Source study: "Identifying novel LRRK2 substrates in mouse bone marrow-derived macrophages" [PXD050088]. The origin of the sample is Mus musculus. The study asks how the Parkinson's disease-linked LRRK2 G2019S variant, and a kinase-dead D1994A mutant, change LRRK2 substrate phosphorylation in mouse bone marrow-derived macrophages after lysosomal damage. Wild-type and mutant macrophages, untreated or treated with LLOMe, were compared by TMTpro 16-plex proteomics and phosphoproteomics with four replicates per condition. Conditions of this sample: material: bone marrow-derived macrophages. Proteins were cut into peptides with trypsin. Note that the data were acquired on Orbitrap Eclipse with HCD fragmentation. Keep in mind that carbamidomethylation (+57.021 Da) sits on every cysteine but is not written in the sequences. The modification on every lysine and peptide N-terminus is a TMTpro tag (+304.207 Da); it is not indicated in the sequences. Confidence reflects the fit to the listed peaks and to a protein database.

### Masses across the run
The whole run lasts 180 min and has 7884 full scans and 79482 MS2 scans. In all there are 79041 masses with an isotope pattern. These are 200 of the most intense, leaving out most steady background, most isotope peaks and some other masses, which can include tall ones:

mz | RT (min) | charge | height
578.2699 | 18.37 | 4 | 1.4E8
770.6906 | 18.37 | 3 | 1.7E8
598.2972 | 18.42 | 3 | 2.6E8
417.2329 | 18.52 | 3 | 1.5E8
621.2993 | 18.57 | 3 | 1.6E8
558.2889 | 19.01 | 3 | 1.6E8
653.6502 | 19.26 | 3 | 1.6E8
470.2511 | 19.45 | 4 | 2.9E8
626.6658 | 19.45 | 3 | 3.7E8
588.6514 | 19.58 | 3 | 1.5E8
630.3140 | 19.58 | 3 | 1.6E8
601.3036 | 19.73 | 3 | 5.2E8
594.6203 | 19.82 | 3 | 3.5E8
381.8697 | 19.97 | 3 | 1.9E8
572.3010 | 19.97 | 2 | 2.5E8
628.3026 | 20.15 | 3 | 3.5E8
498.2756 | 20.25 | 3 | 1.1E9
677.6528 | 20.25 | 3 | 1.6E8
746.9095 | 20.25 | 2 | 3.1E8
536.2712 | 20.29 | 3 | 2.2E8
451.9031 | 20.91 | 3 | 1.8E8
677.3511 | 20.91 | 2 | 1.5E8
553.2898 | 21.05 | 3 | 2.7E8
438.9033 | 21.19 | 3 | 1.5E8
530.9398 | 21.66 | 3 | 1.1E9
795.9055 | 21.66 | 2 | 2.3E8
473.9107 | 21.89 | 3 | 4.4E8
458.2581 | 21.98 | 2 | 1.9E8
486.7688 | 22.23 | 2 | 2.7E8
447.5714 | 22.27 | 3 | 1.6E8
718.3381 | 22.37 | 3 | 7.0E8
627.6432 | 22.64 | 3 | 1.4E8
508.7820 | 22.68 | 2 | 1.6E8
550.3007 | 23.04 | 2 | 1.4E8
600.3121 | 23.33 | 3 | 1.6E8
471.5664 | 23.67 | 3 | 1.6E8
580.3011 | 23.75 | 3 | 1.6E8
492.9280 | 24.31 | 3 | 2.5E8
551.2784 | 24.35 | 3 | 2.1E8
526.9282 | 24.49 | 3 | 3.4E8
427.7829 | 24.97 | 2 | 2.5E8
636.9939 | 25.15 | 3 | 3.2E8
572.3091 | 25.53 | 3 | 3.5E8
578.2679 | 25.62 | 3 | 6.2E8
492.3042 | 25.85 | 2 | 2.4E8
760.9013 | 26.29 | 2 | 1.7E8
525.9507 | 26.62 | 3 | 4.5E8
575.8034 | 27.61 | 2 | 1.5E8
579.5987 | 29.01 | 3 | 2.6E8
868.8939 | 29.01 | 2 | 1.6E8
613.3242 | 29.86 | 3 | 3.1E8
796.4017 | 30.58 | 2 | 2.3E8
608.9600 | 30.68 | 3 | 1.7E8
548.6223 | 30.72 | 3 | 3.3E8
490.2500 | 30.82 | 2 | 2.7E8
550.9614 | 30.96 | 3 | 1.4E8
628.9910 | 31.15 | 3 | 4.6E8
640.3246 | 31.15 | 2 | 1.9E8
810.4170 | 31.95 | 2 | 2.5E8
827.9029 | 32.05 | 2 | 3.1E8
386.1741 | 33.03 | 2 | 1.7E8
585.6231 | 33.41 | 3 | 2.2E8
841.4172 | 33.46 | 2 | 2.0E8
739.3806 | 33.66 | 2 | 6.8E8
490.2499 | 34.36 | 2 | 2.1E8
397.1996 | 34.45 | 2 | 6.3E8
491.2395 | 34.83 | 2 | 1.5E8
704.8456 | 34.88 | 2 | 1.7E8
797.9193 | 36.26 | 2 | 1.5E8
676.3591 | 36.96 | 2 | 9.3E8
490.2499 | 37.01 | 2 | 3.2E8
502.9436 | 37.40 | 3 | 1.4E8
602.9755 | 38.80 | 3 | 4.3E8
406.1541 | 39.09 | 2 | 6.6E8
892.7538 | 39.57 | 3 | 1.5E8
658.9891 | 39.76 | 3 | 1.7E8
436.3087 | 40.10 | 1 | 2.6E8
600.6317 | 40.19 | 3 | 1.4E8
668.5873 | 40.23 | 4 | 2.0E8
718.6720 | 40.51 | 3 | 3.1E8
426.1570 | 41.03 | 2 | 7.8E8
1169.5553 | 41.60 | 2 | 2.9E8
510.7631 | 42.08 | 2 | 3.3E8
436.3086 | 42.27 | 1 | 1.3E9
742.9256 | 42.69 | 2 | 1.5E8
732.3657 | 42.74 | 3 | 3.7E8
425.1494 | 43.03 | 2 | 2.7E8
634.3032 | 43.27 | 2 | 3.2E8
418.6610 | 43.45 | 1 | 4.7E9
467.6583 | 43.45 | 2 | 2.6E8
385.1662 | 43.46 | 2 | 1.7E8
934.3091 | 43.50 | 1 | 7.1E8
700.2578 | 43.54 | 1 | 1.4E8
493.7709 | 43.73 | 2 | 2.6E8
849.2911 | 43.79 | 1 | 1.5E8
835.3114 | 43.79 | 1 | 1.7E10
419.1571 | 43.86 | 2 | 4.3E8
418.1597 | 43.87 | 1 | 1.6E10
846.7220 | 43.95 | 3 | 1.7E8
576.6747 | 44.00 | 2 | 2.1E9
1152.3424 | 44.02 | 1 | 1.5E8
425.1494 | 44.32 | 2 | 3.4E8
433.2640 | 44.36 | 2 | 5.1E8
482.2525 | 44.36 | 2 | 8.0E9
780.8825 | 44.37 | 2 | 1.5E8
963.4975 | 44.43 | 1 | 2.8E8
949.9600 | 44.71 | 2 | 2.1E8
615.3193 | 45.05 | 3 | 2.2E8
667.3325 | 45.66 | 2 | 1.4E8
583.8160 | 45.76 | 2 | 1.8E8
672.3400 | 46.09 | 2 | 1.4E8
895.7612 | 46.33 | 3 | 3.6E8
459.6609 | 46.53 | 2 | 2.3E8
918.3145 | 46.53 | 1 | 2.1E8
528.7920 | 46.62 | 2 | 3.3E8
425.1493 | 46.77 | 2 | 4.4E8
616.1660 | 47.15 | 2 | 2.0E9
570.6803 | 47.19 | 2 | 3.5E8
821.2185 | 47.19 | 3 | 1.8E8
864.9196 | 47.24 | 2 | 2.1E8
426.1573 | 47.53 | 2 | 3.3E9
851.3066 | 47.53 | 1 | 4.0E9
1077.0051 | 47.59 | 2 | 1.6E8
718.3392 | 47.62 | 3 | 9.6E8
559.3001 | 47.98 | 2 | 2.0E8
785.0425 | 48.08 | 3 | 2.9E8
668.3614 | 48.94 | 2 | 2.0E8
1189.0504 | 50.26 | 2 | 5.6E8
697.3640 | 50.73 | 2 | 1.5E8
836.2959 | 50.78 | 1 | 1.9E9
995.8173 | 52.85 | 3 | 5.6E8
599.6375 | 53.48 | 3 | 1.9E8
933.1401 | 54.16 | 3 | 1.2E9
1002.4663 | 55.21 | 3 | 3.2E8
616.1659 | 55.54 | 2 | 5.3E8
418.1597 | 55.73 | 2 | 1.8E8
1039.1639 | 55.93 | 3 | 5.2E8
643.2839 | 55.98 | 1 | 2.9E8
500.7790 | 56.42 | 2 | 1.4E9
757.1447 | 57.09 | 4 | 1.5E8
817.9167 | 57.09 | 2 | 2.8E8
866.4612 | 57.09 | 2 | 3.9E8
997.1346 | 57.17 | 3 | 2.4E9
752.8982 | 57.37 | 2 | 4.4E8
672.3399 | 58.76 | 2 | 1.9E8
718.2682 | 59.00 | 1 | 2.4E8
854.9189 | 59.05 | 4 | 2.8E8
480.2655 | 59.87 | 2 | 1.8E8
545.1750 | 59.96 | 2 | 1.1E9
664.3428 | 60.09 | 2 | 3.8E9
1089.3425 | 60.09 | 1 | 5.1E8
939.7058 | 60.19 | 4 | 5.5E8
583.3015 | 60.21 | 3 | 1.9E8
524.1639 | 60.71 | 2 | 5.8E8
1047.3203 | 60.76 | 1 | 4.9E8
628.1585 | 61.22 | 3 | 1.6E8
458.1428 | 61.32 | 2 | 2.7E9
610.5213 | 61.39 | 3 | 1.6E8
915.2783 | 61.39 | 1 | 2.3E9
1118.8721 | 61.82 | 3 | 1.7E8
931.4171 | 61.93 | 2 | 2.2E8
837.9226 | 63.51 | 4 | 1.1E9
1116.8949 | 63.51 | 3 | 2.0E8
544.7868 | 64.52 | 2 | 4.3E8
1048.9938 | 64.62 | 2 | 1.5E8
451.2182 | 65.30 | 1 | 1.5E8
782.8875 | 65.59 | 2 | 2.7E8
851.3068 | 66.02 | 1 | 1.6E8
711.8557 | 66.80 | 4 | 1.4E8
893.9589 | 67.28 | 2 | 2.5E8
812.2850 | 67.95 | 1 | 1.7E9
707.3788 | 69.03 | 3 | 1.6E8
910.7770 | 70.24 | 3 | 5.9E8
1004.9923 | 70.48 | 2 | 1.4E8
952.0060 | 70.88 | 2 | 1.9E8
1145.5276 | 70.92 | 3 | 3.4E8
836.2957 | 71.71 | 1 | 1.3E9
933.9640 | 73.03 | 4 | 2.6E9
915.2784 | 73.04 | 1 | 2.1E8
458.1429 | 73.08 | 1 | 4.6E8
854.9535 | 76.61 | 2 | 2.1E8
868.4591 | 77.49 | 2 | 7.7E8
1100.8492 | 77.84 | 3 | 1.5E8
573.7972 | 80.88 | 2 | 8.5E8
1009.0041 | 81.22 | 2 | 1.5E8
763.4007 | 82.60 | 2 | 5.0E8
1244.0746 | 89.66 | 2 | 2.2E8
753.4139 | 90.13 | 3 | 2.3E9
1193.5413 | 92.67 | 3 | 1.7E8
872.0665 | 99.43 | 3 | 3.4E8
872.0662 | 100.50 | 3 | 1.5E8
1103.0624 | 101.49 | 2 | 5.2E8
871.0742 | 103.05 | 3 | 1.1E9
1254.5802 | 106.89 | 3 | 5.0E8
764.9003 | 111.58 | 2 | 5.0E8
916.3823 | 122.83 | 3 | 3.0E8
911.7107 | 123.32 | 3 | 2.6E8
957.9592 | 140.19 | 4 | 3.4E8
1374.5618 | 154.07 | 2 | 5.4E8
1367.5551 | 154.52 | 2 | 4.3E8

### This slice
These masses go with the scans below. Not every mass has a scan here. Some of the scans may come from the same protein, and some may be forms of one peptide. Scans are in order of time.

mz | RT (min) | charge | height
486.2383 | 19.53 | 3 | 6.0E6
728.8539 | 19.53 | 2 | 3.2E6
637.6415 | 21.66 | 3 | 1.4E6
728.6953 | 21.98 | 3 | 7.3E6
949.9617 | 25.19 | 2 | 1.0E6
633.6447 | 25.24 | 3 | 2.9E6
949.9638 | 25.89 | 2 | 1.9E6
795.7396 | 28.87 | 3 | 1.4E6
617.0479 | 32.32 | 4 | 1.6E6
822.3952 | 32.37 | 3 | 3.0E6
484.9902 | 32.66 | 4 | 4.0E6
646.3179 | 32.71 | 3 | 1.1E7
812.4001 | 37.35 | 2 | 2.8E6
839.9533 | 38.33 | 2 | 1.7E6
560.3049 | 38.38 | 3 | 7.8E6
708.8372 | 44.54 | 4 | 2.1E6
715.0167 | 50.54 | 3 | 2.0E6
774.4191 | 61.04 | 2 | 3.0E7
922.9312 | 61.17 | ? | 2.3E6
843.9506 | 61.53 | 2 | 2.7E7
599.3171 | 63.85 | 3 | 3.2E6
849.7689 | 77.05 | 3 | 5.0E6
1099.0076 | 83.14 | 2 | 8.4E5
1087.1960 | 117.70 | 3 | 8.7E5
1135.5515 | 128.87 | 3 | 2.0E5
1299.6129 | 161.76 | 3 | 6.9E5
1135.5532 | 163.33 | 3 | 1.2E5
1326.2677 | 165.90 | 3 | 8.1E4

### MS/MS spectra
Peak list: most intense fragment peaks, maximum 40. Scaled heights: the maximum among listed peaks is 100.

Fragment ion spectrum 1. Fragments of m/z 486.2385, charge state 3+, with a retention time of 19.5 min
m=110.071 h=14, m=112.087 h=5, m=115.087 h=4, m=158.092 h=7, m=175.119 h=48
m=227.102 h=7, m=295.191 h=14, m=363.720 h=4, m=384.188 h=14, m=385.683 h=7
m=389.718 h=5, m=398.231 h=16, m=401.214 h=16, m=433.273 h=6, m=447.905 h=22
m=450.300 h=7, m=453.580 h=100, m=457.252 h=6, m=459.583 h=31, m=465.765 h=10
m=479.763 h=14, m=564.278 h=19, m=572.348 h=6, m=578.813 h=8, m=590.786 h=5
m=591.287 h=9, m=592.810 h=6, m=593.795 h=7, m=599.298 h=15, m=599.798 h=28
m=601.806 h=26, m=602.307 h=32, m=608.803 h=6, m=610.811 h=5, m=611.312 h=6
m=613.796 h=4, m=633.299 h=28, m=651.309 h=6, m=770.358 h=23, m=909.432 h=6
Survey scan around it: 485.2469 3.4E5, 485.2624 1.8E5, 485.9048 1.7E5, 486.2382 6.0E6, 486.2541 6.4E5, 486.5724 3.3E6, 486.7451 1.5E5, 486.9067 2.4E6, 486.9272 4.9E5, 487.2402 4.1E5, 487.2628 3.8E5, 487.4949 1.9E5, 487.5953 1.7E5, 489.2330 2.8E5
Best hit: QRHS[+79.9663]YPER - very strong
Labelled peaks:
imm. H: 110.071
imm. R-NH3: 112.087
y1-NH3: 158.092
y1: 175.119
int. PE: 227.102
b2++: 295.191
b3++: 363.720
y3-NH3: 384.188
y6-H3PO4++: 385.683
b4-H3PO4++: 398.231
y3: 401.214
b1: 433.273
p-H3PO4+++: 453.580
b5-H3PO4++: 479.763
y4: 564.278
b2-NH3: 572.348
b7-H3PO4++: 592.810
y5-H3PO4: 633.299
y6-H3PO4: 770.358

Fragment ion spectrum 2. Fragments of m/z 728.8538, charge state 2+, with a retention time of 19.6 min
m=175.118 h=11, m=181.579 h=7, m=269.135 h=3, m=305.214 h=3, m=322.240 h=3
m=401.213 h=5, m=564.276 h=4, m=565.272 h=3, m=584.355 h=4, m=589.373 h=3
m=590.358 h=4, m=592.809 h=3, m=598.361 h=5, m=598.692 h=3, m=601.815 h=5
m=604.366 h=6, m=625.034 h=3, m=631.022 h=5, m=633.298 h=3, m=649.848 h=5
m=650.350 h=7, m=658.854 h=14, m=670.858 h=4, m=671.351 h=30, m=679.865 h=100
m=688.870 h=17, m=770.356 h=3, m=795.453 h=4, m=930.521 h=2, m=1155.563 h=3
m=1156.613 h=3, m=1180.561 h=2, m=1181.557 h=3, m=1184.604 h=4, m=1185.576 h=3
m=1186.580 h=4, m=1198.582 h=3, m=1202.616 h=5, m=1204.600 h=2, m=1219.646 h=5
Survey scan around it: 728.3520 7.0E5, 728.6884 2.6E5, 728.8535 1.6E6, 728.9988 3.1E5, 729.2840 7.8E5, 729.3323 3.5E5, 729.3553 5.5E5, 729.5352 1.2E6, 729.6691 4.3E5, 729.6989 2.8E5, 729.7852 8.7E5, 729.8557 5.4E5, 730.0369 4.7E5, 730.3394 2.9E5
Same neutral mass as scan 1, in a different charge state and at about the same time. The peaks in common include scan 1's y1, y3 and y4.
Best hit: QRHS[+79.9663]YPER - very strong
Labelled peaks:
y1: 175.118
intact tag: 305.214
y3: 401.213
y4: 564.276
b2: 589.373
b7-H3PO4++: 592.809
y5-H3PO4: 633.298
p-H3PO4++: 679.865
y6-H3PO4: 770.356
b4-H3PO4: 795.453
b7-H3PO4: 1184.604

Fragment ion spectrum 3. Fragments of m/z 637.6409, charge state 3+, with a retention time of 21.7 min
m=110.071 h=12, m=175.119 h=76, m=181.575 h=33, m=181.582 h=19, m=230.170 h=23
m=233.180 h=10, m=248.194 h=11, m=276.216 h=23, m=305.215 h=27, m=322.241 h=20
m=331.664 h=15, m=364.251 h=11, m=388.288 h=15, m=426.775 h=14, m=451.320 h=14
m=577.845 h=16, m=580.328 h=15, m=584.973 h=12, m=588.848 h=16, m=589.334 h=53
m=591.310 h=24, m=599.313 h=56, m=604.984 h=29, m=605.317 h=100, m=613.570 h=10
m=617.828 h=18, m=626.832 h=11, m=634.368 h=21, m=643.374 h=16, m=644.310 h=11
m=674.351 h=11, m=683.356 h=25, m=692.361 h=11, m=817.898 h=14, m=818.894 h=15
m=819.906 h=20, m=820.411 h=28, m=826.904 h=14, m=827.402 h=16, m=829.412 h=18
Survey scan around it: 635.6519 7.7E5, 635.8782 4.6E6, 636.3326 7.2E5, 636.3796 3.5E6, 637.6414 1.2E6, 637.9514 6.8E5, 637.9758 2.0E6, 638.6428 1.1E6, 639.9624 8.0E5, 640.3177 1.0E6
Best hit: KDS[+79.9663]DDERSDR - moderate; alternatively KDSDDERS[+79.9663]DR - very weak
These differ only in where the modification sits.
Labelled peaks (top candidate):
y1: 175.119
intact tag: 305.215
y5++: 331.664
b2++: 426.775
p-H3PO4+++: 604.984
y5-H2O: 644.310
b9-H3PO4++: 819.906
b9-H3PO4++ iso1: 820.411

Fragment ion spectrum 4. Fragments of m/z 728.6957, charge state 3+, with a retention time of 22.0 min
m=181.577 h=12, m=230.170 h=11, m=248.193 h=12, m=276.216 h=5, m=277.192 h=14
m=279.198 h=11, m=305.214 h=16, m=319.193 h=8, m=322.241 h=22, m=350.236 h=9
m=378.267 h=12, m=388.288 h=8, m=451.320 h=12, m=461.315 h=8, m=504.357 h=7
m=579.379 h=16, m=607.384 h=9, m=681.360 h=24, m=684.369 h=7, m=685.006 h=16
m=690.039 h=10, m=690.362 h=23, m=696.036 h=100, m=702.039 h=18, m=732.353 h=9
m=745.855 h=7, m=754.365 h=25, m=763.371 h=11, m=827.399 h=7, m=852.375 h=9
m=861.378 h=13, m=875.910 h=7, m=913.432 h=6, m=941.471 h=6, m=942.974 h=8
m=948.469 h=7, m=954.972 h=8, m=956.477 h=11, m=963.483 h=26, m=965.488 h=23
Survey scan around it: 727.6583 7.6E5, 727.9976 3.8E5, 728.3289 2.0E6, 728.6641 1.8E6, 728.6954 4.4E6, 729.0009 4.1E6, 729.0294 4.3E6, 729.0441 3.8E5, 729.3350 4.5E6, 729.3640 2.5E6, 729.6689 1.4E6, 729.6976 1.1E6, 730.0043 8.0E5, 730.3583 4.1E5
Best hit: RTSSRCAEGT[+79.9663]DQK - very weak; alternatively RTS[+79.9663]SRCAEGTDQK - very weak; alternatively RTSS[+79.9663]RCAEGTDQK - very weak; alternatively RT[+79.9663]SSRCAEGTDQK - very weak
These differ only in where the modification sits.
Labelled peaks (top candidate):
intact tag: 305.214
y1: 451.320
b1: 461.315
y2: 579.379
p-H3PO4+++: 696.036
b10++: 745.855
b11-H3PO4++: 754.365

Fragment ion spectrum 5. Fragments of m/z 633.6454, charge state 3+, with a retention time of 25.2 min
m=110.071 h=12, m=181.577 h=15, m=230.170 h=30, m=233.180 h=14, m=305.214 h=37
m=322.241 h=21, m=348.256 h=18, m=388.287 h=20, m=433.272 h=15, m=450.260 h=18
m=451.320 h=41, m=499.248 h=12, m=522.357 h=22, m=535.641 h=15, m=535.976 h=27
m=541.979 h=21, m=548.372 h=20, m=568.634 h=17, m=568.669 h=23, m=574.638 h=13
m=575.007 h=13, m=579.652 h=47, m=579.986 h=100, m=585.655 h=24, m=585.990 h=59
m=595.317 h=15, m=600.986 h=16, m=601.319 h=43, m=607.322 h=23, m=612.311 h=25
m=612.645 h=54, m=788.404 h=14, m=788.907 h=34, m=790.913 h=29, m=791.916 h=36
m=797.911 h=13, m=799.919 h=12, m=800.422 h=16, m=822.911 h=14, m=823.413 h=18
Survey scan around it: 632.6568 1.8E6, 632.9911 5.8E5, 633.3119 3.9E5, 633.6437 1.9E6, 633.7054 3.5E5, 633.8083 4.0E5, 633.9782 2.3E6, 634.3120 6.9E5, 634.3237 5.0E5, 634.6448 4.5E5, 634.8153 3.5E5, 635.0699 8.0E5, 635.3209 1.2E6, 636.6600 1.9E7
Best hit: QS[+79.9663]M[+15.9949]RSEEEAK - weak; alternatively QSM[+15.9949]RS[+79.9663]EEEAK - weak
These differ only in where the modification sits.
Labelled peaks (top candidate):
intact tag: 305.214
b1: 433.272
y1: 451.320
y2: 522.357
p-H3PO4+++: 600.986
p-CH4SO+++: 612.311
p-CH4SO+++ iso1: 612.645

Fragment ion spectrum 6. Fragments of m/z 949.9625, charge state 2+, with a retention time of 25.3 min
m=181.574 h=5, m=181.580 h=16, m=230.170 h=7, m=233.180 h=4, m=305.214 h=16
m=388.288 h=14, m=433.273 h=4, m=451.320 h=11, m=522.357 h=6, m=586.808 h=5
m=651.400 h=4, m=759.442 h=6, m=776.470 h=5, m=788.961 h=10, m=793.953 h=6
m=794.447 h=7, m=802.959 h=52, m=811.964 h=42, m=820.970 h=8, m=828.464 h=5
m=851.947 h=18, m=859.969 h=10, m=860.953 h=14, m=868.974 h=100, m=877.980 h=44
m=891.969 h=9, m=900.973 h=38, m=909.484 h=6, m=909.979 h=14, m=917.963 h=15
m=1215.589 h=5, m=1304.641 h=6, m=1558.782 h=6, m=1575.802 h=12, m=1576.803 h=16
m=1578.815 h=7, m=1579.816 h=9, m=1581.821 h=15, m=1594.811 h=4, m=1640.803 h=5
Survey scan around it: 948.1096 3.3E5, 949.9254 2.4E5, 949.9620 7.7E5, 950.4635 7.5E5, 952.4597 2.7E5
Best hit: QS[+79.9663]M[+15.9949]RSEEEAK - weak; alternatively QSM[+15.9949]RS[+79.9663]EEEAK - weak
These differ only in where the modification sits.
Labelled peaks (top candidate):
intact tag: 305.214
b1: 433.273
y1: 451.320
y2: 522.357
y3: 651.400
p-H3PO4++: 900.973
y5: 909.484
p-CH4SO++: 917.963

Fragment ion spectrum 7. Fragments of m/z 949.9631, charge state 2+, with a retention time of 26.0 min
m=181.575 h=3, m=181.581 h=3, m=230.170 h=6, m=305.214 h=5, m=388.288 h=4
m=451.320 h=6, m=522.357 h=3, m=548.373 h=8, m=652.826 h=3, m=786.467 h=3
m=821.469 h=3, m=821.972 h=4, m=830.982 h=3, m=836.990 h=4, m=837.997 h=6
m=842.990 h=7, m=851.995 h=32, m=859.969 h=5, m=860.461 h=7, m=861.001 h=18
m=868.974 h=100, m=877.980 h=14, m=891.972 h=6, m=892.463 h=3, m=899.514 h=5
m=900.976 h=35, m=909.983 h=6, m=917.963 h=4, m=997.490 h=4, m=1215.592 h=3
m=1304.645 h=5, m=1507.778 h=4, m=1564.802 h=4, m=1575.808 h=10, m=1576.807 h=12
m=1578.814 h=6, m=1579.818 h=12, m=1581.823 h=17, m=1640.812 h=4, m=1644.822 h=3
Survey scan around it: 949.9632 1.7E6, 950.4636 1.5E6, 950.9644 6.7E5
Best hit: QSM[+15.9949]RS[+79.9663]EEEAK - weak; alternatively QS[+79.9663]M[+15.9949]RSEEEAK - weak
These differ only in where the modification sits.
Labelled peaks (top candidate):
intact tag: 305.214
y1: 451.320
y2: 522.357
b5-H3PO4: 892.463
p-H3PO4++: 900.976
p-CH4SO++: 917.963

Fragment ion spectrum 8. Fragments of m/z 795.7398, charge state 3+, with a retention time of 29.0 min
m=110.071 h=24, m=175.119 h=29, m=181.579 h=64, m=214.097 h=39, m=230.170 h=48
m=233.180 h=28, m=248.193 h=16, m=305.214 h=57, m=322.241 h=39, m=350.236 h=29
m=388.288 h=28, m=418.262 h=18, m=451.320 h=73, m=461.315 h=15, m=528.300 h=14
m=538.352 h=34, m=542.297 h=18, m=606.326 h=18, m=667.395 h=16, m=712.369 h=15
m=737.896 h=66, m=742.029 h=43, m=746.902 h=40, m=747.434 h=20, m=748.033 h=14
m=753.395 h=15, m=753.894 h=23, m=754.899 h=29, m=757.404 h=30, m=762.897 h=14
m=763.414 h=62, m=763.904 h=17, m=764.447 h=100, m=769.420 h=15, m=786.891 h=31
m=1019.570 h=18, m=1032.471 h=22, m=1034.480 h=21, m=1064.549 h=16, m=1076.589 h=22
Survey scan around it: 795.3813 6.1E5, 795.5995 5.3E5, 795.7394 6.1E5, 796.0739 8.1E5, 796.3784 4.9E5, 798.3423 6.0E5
Best hit: RVSSET[+79.9663]HQGPGTPESK - weak; alternatively RVSS[+79.9663]ETHQGPGTPESK - very weak; alternatively RVS[+79.9663]SETHQGPGTPESK - very weak
These differ only in where the modification sits.
Labelled peaks (top candidate):
imm. H: 110.071
intact tag: 305.214
y1: 451.320
b1: 461.315
y2: 538.352
b7-H3PO4++: 542.297
b8-H3PO4++: 606.326
y3: 667.395
y4: 764.447
y7: 1019.570
y8: 1076.589

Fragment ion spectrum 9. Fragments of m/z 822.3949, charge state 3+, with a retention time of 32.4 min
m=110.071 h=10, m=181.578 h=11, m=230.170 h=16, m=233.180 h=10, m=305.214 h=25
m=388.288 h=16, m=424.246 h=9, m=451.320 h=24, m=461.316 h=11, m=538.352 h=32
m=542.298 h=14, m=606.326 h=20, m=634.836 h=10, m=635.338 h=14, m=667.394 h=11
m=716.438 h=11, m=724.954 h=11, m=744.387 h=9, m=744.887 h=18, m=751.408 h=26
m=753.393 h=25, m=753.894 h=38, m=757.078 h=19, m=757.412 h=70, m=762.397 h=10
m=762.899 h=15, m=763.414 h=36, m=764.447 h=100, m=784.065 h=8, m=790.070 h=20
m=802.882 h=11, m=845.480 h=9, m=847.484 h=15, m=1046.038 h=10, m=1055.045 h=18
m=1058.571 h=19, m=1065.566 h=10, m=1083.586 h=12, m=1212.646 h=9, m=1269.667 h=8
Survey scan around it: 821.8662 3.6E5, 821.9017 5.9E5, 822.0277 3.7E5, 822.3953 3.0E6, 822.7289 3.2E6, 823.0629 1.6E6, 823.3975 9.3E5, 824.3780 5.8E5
Best hit: RVSS[+79.9663]ETHQGPGT[+79.9663]PESK - weak; alternatively RVS[+79.9663]SETHQGPGT[+79.9663]PESK - very weak; alternatively RVSSET[+79.9663]HQGPGT[+79.9663]PESK - very weak
These differ only in where the modification sits.
Labelled peaks (top candidate):
imm. H: 110.071
intact tag: 305.214
y5-H3PO4++: 424.246
y1: 451.320
b1: 461.316
y2: 538.352
b7-H3PO4++: 542.298
b8-H3PO4++: 606.326
b9-H3PO4++: 634.836
b9-H3PO4++ iso1: 635.338
y3: 667.394
b4-H3PO4: 716.438
y4: 764.447
b5-H3PO4: 845.480
y5-H3PO4: 847.484
y8-H3PO4: 1058.571
b7-H3PO4: 1083.586

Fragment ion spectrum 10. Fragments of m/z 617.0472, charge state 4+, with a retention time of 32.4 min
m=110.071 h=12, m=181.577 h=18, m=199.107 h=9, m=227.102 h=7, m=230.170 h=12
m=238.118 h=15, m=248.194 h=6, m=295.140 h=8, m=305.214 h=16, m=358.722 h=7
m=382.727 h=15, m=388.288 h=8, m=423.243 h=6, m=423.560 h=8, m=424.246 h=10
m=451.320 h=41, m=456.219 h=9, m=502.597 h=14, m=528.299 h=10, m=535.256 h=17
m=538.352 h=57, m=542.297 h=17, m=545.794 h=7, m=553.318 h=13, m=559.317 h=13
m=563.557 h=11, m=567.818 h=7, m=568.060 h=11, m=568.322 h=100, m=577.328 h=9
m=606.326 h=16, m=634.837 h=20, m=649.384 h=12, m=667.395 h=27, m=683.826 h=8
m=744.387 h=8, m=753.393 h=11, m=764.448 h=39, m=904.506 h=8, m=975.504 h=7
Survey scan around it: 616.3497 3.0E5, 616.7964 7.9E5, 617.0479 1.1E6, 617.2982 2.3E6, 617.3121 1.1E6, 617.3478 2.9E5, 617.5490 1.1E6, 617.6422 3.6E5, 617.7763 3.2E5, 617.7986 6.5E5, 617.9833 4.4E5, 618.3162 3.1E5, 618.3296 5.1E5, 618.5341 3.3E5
Best hit: RVSS[+79.9663]ETHQGPGT[+79.9663]PESK - moderate; alternatively RVS[+79.9663]SETHQGPGT[+79.9663]PESK - very weak
These differ only in where the modification sits.
Labelled peaks (top candidate):
imm. H: 110.071
int. PE-CO: 199.107
int. PE: 227.102
intact tag: 305.214
b4-H3PO4++: 358.722
y4++: 382.727
b5-H3PO4++: 423.243
y5-H3PO4++: 424.246
y1: 451.320
b9+++: 456.219
y2: 538.352
b7-H3PO4++: 542.297
b8-H3PO4++: 606.326
b9-H3PO4++: 634.837
y3-H2O: 649.384
y3: 667.395
b9++: 683.826
y4: 764.448
y6-H3PO4: 904.506

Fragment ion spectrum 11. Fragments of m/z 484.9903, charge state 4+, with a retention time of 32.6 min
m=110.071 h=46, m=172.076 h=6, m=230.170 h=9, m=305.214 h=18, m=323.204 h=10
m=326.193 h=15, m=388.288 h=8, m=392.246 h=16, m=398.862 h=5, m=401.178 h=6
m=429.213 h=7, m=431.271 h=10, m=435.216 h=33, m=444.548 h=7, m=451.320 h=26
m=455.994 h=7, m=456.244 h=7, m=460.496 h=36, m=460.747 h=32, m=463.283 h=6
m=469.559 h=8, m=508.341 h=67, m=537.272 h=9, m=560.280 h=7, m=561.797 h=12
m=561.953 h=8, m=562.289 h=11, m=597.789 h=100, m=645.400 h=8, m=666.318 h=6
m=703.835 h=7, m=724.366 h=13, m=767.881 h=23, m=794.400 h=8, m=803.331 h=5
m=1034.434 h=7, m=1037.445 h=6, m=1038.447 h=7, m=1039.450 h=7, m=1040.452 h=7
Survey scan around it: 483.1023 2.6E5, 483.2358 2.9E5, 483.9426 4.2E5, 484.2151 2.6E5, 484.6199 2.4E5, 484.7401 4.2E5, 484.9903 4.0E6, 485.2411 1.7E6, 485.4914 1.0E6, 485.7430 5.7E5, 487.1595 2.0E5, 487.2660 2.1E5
Best hit: SAS[+79.9663]FDREDHGK - very strong
Labelled peaks:
imm. H: 110.071
intact tag: 305.214
y3++: 323.204
b1: 392.246
int. DRE: 401.178
y1: 451.320
p-H3PO4++++: 460.496
p-H3PO4++++ iso1: 460.747
b2: 463.283
y2: 508.341
b8-H3PO4++: 597.789
y3: 645.400
b9-H3PO4++: 666.318
y10-H3PO4++: 724.366
b5-H3PO4: 794.400

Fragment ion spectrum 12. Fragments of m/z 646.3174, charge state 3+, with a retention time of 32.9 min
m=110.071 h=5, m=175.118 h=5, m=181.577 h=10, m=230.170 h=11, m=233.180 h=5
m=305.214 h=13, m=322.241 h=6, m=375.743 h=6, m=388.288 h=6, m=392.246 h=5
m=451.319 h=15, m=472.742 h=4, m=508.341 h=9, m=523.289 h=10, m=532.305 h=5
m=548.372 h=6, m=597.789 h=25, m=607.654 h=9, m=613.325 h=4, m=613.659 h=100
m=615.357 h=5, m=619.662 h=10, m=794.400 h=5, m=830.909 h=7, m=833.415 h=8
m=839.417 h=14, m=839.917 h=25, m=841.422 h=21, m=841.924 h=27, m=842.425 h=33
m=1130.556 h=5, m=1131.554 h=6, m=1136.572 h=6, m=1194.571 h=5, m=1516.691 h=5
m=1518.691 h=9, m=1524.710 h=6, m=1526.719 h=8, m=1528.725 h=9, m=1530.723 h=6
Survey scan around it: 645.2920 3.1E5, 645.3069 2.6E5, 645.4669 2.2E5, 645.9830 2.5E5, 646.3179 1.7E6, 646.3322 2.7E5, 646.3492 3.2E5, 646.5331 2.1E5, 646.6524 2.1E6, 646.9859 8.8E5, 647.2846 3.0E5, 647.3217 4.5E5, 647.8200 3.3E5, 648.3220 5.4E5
The same neutral mass as scan 11, in a different charge state and at about the same time. Shared peaks include that scan's b1, y1 and y2.
Best hit: SAS[+79.9663]FDREDHGK - strong
Labelled peaks:
imm. H: 110.071
intact tag: 305.214
b1: 392.246
y1: 451.319
y2: 508.341
y6++: 523.289
b3-H3PO4: 532.305
b8-H3PO4++: 597.789
p-H3PO4+++: 613.659
b5-H3PO4: 794.400
b8-H3PO4: 1194.571

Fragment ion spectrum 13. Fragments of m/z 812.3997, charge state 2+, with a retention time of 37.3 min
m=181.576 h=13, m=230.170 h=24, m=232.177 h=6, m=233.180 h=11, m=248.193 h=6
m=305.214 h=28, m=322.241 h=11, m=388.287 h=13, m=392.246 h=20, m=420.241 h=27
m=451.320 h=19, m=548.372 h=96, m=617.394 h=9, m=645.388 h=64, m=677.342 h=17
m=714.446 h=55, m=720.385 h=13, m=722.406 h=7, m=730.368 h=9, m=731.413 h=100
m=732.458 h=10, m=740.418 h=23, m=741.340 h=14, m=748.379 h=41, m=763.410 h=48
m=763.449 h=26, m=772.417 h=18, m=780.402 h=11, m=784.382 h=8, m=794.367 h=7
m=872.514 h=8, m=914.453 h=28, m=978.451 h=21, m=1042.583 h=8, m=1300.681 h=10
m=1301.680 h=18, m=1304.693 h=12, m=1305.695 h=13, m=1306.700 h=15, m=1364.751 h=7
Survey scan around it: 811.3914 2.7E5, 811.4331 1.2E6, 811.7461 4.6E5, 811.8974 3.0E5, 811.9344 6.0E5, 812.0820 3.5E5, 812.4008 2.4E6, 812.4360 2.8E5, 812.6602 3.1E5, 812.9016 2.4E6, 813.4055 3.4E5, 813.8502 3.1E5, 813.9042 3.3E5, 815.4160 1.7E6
Best hit: DM[+15.9949]SSAPS[+79.9663]PK - very strong
Labelled peaks:
intact tag: 305.214
a1: 392.246
b1: 420.241
y1: 451.320
y2: 548.372
y3-H3PO4: 617.394
b4-CH4SO: 677.342
y4-H3PO4: 714.446
b4: 741.340
b5-CH4SO: 748.379
p-H3PO4++: 763.410
p-CH4SO++: 780.402
b5-H2O: 794.367
y6-H3PO4: 872.514
b7-H3PO4: 978.451

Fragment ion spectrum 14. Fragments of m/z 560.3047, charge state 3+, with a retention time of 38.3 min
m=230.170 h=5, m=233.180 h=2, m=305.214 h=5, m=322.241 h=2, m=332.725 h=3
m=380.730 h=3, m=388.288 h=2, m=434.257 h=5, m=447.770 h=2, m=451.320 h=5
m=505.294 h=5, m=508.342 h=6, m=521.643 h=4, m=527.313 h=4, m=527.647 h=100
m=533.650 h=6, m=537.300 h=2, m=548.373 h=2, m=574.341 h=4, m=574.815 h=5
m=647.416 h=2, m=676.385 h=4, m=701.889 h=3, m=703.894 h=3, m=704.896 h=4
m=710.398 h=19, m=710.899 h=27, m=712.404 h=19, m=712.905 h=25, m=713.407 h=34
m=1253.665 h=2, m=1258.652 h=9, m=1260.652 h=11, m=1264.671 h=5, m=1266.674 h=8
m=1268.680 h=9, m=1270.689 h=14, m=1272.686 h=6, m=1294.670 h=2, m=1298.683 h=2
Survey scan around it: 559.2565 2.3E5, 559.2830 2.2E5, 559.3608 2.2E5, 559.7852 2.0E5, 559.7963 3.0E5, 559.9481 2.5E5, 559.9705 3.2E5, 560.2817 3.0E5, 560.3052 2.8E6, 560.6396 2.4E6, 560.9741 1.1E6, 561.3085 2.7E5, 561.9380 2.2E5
Best hit: EALS[+79.9663]TERGK - strong
Labelled peaks:
intact tag: 305.214
y3++: 332.725
b1: 434.257
y5++: 447.770
y1: 451.320
b2: 505.294
y2: 508.342
p-H3PO4+++: 527.647
b7-H3PO4++: 537.300
y8-H3PO4++: 574.341
y3-NH3: 647.416

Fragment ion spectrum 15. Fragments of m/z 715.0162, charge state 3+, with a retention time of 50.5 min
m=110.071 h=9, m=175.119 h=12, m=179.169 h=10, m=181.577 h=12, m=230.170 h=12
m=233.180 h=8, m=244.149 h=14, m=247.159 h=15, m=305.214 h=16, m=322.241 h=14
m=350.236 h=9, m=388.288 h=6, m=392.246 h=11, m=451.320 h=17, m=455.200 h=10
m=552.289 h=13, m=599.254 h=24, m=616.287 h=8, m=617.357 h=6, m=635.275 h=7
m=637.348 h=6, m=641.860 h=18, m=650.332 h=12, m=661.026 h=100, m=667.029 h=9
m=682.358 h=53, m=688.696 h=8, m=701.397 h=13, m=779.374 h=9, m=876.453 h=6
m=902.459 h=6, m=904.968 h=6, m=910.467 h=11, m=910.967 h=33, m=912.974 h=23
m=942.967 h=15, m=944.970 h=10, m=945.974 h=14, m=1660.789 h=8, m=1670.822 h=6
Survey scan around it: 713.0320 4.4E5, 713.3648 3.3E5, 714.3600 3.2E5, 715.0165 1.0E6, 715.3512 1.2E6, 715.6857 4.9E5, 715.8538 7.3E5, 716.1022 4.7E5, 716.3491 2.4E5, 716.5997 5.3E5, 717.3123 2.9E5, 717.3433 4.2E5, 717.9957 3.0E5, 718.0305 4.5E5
Best hit: SEEEAKFPT[+79.9663]M[+15.9949]NR - very strong
Labelled peaks:
y1: 175.119
intact tag: 305.214
b1: 392.246
y5-H3PO4: 616.287
b6++: 641.860
b3: 650.332
p-H3PO4+++: 682.358
b4: 779.374

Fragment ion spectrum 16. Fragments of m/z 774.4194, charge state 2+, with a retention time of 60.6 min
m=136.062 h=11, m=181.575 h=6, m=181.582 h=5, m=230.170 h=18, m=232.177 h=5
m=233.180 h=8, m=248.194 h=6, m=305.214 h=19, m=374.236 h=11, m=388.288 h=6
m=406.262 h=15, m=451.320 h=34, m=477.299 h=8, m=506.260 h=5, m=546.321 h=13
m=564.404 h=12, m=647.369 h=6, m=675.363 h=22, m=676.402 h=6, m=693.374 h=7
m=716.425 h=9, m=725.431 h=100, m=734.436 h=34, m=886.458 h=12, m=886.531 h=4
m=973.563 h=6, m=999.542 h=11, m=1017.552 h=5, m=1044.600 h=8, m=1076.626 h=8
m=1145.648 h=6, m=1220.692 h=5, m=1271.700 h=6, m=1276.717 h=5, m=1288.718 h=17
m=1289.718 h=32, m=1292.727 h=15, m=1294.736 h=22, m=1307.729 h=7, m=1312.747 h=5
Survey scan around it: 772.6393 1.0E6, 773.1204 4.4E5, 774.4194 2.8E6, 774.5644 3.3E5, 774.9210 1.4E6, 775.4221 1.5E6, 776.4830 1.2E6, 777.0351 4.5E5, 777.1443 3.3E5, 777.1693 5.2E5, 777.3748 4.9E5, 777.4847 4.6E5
Best hit: TAS[+79.9663]EPNLK - strong
Labelled peaks:
intact tag: 305.214
b1: 406.262
y1: 451.320
b2: 477.299
b3-H3PO4: 546.321
y2: 564.404
b4-H3PO4: 675.363
p-H3PO4++: 725.431
b6-H3PO4: 886.458
y5-H2O: 886.531
y6-H3PO4: 973.563
b7-H3PO4: 999.542
y7-H3PO4: 1044.600

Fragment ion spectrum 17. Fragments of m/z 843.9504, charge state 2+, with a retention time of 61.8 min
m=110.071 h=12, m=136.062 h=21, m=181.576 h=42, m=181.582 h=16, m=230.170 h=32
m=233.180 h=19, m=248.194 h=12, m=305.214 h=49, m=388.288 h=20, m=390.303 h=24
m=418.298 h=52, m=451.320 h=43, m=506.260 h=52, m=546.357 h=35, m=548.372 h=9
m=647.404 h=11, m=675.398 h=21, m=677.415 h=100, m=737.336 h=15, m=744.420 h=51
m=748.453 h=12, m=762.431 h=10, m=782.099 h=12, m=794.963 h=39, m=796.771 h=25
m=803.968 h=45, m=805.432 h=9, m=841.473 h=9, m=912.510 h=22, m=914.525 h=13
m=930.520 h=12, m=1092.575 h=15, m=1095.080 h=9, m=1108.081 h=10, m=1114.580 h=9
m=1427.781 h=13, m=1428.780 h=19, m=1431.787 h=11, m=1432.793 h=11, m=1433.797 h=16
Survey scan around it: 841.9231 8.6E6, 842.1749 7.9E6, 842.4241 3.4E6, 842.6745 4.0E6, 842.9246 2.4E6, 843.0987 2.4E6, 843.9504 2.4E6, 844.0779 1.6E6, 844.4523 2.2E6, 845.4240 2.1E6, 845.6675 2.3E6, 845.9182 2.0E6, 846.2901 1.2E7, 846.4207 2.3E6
Best hit: LQES[+79.9663]PAPEK - very strong
Labelled peaks:
intact tag: 305.214
a1: 390.303
b1: 418.298
y1: 451.320
b2: 546.357
a3: 647.404
b3: 675.398
y3: 677.415
b4-H3PO4: 744.420
y4: 748.453
p-H3PO4++: 794.963
b5-H3PO4: 841.473
b6-H3PO4: 912.510
y6-H3PO4: 914.525

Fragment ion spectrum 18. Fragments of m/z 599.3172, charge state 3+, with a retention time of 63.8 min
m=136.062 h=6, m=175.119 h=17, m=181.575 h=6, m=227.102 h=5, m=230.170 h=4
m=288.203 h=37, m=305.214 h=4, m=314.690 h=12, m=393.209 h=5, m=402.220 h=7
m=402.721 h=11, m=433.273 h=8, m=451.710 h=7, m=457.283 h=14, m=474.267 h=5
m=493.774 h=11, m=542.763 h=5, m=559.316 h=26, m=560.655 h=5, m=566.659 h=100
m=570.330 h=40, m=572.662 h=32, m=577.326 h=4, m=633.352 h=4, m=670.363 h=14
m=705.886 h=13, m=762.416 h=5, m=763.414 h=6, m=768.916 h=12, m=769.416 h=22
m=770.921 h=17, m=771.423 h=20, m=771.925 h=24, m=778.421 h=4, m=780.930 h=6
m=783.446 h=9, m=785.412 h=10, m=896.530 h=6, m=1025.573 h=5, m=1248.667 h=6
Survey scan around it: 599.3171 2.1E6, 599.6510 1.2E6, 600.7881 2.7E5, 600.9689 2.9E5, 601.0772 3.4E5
Best hit: QGS[+79.9663]PELLGRGELR - very strong
Labelled peaks:
y1: 175.119
int. PE: 227.102
y2: 288.203
intact tag: 305.214
b1: 433.273
y8++: 457.283
y4: 474.267
b3-H3PO4: 559.316
p-H3PO4+++: 566.659
y10++: 570.330
y12-H3PO4++: 633.352
y6-NH3: 670.363
b11-H3PO4++: 705.886
y7-NH3: 783.446
b5-H3PO4: 785.412
y8-NH3: 896.530
y9-NH3: 1025.573

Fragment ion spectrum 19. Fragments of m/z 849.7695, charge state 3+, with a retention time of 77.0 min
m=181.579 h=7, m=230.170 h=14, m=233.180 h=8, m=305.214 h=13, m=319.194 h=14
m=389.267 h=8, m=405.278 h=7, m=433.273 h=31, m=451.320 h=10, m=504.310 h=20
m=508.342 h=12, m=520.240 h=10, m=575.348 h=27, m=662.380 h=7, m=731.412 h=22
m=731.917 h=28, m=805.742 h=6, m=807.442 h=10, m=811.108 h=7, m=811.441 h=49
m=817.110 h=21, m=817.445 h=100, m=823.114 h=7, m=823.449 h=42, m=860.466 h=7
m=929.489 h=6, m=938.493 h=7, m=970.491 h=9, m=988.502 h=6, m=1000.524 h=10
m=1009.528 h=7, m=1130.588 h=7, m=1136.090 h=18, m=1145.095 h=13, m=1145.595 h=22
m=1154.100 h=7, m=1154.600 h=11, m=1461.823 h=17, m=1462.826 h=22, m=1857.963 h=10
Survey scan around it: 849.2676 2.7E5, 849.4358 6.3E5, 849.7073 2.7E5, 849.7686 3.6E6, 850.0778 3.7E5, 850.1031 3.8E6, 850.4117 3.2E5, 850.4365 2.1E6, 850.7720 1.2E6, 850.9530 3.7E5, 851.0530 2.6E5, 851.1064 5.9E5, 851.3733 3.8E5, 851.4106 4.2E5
Best hit: QAASS[+79.9663]QEPSELEELRGK - strong
Labelled peaks:
intact tag: 305.214
y4++: 389.267
a1: 405.278
b1: 433.273
y1: 451.320
b2: 504.310
y2: 508.342
b3: 575.348
b4: 662.380
y10++: 731.412
y10++ iso1: 731.917
p-H3PO4+++: 817.110
b7-H3PO4: 988.502
y10: 1461.823
y10 iso1: 1462.826

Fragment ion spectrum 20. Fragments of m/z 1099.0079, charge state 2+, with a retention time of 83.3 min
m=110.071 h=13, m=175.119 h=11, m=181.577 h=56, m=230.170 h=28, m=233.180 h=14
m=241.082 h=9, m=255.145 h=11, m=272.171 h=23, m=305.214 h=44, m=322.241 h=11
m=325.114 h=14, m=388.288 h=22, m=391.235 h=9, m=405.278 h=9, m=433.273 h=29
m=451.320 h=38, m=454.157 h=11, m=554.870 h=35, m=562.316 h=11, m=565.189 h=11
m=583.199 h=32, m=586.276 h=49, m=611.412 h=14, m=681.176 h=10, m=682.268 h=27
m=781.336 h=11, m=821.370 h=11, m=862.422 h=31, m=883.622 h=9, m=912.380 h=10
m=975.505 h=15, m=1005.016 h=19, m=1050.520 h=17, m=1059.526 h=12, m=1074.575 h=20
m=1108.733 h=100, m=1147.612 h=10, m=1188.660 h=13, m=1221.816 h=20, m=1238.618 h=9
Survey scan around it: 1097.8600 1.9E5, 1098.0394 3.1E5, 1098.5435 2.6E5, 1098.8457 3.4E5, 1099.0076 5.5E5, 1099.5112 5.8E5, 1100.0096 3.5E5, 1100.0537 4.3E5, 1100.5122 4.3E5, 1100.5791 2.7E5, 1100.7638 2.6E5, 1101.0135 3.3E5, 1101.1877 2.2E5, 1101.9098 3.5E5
Best hit: QEGQDIVLPCS[+79.9663]PGCPR - very strong
Labelled peaks:
y1: 175.119
y2-NH3: 255.145
y2: 272.171
intact tag: 305.214
a1: 405.278
b1: 433.273
b2: 562.316
y5: 586.276
y13-NH3++: 781.336
b5: 862.422
y8-H3PO4: 912.380
b6: 975.505
b7: 1074.575

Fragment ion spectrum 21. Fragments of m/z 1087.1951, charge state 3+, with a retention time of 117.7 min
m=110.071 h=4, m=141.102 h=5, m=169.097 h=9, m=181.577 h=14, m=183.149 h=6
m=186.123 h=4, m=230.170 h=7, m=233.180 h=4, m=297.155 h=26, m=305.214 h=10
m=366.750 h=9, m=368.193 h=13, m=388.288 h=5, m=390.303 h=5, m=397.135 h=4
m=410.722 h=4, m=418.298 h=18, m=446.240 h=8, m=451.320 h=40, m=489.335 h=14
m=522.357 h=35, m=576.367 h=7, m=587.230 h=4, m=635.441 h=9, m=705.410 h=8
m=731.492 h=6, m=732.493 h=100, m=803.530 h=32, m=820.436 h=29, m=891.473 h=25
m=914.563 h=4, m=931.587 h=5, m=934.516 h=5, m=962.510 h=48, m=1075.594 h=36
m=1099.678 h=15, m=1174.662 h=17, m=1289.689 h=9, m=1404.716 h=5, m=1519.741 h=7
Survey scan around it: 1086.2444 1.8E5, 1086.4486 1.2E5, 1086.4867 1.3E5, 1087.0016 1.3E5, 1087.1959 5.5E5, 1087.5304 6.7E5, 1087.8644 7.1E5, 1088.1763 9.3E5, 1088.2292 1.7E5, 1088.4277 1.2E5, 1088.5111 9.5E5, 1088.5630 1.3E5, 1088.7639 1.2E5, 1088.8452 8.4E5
Best hit: LASEDAALVDDDEESDT[+79.9663]PAQAPLAK - moderate; alternatively LASEDAALVDDDEES[+79.9663]DTPAQAPLAK - very weak
These differ only in where the modification sits.
Labelled peaks (top candidate):
int. PA-CO: 141.102
int. PA: 169.097
int. PAQ: 297.155
intact tag: 305.214
y4++: 366.750
int. PAQA: 368.193
a1: 390.303
b1: 418.298
y1: 451.320
b2: 489.335
y2: 522.357
b3: 576.367
y3: 635.441
b4: 705.410
y4: 732.493
y5: 803.530
b5: 820.436
b6: 891.473
y6-NH3: 914.563
y6: 931.587
a7: 934.516
b7: 962.510
b8: 1075.594
y8: 1099.678
b9: 1174.662
b10: 1289.689
b11: 1404.716
b12: 1519.741

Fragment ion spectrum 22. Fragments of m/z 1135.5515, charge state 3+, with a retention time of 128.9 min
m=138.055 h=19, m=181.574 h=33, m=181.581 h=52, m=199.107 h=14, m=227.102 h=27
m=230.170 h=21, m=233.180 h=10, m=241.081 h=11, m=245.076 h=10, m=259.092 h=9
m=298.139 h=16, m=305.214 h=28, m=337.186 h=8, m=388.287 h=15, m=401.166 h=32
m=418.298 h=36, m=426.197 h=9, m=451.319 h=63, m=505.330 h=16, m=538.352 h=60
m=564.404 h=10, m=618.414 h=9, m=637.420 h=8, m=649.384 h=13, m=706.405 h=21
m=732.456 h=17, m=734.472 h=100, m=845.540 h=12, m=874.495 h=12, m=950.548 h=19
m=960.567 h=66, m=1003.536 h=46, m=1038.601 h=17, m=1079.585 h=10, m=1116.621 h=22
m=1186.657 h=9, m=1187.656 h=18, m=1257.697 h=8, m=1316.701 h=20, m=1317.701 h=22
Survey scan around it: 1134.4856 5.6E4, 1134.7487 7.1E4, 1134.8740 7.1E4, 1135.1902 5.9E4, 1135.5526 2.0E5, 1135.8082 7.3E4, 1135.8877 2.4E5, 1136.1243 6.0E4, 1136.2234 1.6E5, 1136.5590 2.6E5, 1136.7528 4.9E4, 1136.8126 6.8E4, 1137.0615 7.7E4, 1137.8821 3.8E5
Best hit: LSGSGPAELAELS[+79.9663]AGEDDELESEPVSK - very strong
Labelled peaks:
int. EP-CO: 199.107
int. EP: 227.102
int. ED: 245.076
int. PAE: 298.139
intact tag: 305.214
b1: 418.298
y1: 451.319
b2: 505.330
y2: 538.352
y3: 637.420
b4: 649.384
b5: 706.405
y4: 734.472
b7: 874.495
y6: 950.548
b8: 1003.536
y7: 1079.585
b9: 1116.621
b10: 1187.656
b11: 1316.701
b11 iso1: 1317.701

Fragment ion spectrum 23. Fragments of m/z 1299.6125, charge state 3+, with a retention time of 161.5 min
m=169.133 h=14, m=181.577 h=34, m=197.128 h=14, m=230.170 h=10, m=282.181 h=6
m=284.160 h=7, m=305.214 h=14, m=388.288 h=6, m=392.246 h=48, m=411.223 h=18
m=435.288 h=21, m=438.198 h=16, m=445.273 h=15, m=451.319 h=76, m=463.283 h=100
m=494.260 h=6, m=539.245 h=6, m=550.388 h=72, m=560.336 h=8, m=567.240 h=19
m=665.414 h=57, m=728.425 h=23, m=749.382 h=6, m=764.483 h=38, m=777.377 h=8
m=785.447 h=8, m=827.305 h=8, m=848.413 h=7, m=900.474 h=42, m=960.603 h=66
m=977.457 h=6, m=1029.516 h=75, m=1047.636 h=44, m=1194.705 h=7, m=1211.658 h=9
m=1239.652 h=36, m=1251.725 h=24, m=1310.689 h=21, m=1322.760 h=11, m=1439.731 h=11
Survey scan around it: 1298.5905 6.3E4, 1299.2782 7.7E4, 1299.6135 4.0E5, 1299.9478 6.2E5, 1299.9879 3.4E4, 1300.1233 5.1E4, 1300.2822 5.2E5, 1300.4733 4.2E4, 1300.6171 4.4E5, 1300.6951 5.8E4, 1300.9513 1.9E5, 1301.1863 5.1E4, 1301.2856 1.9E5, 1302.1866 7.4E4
Best hit: SAPPAGDEPLAETES[+79.9663]ES[+79.9663]EAELAGFSPVVDVK - weak; alternatively SAPPAGDEPLAET[+79.9663]ESES[+79.9663]EAELAGFSPVVDVK - very weak; alternatively SAPPAGDEPLAET[+79.9663]ES[+79.9663]ESEAELAGFSPVVDVK - very weak
These differ only in where the modification sits.
Labelled peaks (top candidate):
int. PV-CO: 169.133
int. PV: 197.128
int. PLA: 282.181
int. SPV: 284.160
intact tag: 305.214
b1: 392.246
int. EPLA: 411.223
a2: 435.288
int. PPAGD: 438.198
b2-H2O: 445.273
y1: 451.319
b2: 463.283
y2: 550.388
b3: 560.336
int. PPAGDE: 567.240
y3: 665.414
b5: 728.425
y4: 764.483
b6: 785.447
b7: 900.474
y6: 960.603
b8: 1029.516
y7: 1047.636
y8: 1194.705
a10: 1211.658
b10: 1239.652
y9: 1251.725
b11: 1310.689
y10: 1322.760
b12: 1439.731

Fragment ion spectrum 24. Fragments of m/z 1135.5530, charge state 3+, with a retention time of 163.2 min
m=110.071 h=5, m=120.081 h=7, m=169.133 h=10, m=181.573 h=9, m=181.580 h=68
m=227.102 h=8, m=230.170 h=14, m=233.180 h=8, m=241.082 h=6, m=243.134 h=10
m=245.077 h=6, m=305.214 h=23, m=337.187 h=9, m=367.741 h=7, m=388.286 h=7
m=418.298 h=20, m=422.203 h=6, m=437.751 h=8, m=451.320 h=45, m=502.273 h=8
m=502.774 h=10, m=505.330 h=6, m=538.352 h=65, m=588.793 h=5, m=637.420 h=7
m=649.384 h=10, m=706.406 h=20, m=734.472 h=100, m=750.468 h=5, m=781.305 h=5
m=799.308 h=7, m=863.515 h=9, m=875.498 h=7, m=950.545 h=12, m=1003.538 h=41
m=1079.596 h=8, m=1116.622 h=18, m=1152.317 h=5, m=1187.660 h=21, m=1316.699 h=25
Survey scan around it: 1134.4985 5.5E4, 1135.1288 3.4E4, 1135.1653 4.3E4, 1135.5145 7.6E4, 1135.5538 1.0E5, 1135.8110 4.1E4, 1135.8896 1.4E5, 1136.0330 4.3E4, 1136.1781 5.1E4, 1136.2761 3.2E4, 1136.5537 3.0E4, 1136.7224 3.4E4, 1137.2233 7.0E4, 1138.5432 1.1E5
Same precursor as scan 22, but 34 min later. Shared peaks include scan 22's b10, b11, y1, y2, y3, y4, y6 and y7.
Best hit: LSGSGPAELAELS[+79.9663]AGEDDELESEPVSK - very strong
Labelled peaks:
int. EP: 227.102
int. EL: 243.134
int. ED: 245.077
intact tag: 305.214
y4++: 367.741
b1: 418.298
y1: 451.320
b2: 505.330
y2: 538.352
y3: 637.420
b4: 649.384
b5: 706.406
y4: 734.472
y5: 863.515
y6: 950.545
b8: 1003.538
y7: 1079.596
b9: 1116.622
b10: 1187.660
b11: 1316.699

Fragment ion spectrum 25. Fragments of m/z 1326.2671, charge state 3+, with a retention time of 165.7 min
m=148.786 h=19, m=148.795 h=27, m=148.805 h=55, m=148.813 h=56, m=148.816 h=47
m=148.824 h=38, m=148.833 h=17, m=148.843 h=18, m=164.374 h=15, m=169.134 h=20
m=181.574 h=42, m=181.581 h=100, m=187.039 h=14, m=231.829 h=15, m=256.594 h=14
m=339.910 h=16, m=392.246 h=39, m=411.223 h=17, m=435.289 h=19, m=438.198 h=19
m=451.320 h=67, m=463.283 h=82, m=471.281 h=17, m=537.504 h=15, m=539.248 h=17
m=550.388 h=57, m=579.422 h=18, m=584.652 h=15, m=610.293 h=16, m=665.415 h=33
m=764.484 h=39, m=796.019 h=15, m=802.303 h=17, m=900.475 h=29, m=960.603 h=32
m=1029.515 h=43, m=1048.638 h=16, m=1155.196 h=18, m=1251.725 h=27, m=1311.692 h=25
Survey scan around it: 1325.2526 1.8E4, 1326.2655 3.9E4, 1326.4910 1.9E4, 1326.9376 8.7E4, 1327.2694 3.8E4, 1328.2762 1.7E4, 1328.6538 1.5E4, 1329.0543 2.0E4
Best hit: SAPPAGDEPLAET[+79.9663]ES[+79.9663]ES[+79.9663]EAELAGFSPVVDVK - very weak; alternatively SAPPAGDEPLAETES[+79.9663]ES[+79.9663]EAELAGFS[+79.9663]PVVDVK - very weak; alternatively SAPPAGDEPLAET[+79.9663]ESES[+79.9663]EAELAGFS[+79.9663]PVVDVK - very weak; alternatively SAPPAGDEPLAET[+79.9663]ES[+79.9663]ESEAELAGFS[+79.9663]PVVDVK - very weak
These differ only in where the modification sits.
Labelled peaks (top candidate):
b1: 392.246
int. EPLA: 411.223
a2: 435.289
int. PPAGD: 438.198
y1: 451.320
b2: 463.283
y2: 550.388
y3: 665.415
y4: 764.484
b7: 900.475
y6: 960.603
b8: 1029.515
y9: 1251.725

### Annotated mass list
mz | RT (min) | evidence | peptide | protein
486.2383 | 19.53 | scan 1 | QRHS[+79.9663]YPER | Gapvd1
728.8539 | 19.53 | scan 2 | QRHS[+79.9663]YPER | Gapvd1
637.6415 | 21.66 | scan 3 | KDS[+79.9663]DDERSDR (site uncertain) | Gapvd1
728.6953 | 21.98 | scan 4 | RTSSRCAEGT[+79.9663]DQK (site uncertain) | Arhgap9
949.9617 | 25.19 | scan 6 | QS[+79.9663]M[+15.9949]RSEEEAK (site uncertain) | Prkcd
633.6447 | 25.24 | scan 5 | QS[+79.9663]M[+15.9949]RSEEEAK (site uncertain) | Prkcd
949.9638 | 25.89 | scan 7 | QSM[+15.9949]RS[+79.9663]EEEAK (site uncertain) | Prkcd
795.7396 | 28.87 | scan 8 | RVSSET[+79.9663]HQGPGTPESK (site uncertain) | Numa1
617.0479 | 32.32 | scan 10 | RVSS[+79.9663]ETHQGPGT[+79.9663]PESK (site uncertain) | Numa1
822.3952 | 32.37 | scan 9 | RVSS[+79.9663]ETHQGPGT[+79.9663]PESK (site uncertain) | Numa1
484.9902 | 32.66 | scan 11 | SAS[+79.9663]FDREDHGK | Hivep3
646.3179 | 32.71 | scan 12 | SAS[+79.9663]FDREDHGK | Hivep3
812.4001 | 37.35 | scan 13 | DM[+15.9949]SSAPS[+79.9663]PK | Hivep3
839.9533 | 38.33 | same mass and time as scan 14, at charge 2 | EALS[+79.9663]TERGK | Prkcd
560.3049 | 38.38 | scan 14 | EALS[+79.9663]TERGK | Prkcd
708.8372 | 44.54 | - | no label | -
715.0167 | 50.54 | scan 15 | SEEEAKFPT[+79.9663]M[+15.9949]NR | Prkcd
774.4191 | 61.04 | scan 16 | TAS[+79.9663]EPNLK | Hdac9 (or a close relative)
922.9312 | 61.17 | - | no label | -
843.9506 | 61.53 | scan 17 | LQES[+79.9663]PAPEK | Numa1
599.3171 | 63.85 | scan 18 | QGS[+79.9663]PELLGRGELR | Hivep3
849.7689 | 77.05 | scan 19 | QAASS[+79.9663]QEPSELEELRGK | Numa1
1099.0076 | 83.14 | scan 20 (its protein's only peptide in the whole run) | QEGQDIVLPCS[+79.9663]PGCPR | Zbp1 (rests on one peptide)
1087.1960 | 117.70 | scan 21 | LASEDAALVDDDEESDT[+79.9663]PAQAPLAK (site uncertain) | Cc2d1b
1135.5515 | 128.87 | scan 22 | LSGSGPAELAELS[+79.9663]AGEDDELESEPVSK | Arhgap9
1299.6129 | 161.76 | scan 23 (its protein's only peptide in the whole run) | SAPPAGDEPLAETES[+79.9663]ES[+79.9663]EAELAGFSPVVDVK (site uncertain) | Retreg2 (rests on one peptide)
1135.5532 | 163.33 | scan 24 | LSGSGPAELAELS[+79.9663]AGEDDELESEPVSK | Arhgap9
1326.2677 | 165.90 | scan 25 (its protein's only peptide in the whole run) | SAPPAGDEPLAET[+79.9663]ES[+79.9663]ES[+79.9663]EAELAGFSPVVDVK (only a guess) | Retreg2, if the peptide is right (rests on one peptide)

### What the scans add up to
- Scans 1, 2 and 3: 2 peptides of GTPase-activating protein and VPS9 domain-containing protein 1 (Gapvd1, Q6PAR5). These scans cover residues 889-896 and 962-971 of its 1458 residues.
- Scans 4, 22 and 24: 2 peptides of ArhGAP9 (Arhgap9, Q1HDU4). These scans cover residues 360-386 and 395-407 of its 648 residues.
- Scans 5, 6, 7, 14 and 15: 3 peptides of Protein kinase C delta type (Prkcd, P28867). These scans cover residues 34-42 and 129-144 of its 674 residues.
- Scans 8, 9, 10, 17 and 19: 3 peptides of Nuclear mitotic apparatus protein 1 (Numa1, E9Q7G0). These scans cover residues 266-282, 395-403 and 1971-1986 of its 2094 residues.
- Scans 11, 12, 13 and 18: 3 peptides of Transcription factor HIVEP3 (Hivep3, A2A884). These scans cover residues 928-938, 1916-1924 and 2322-2334 of its 2348 residues.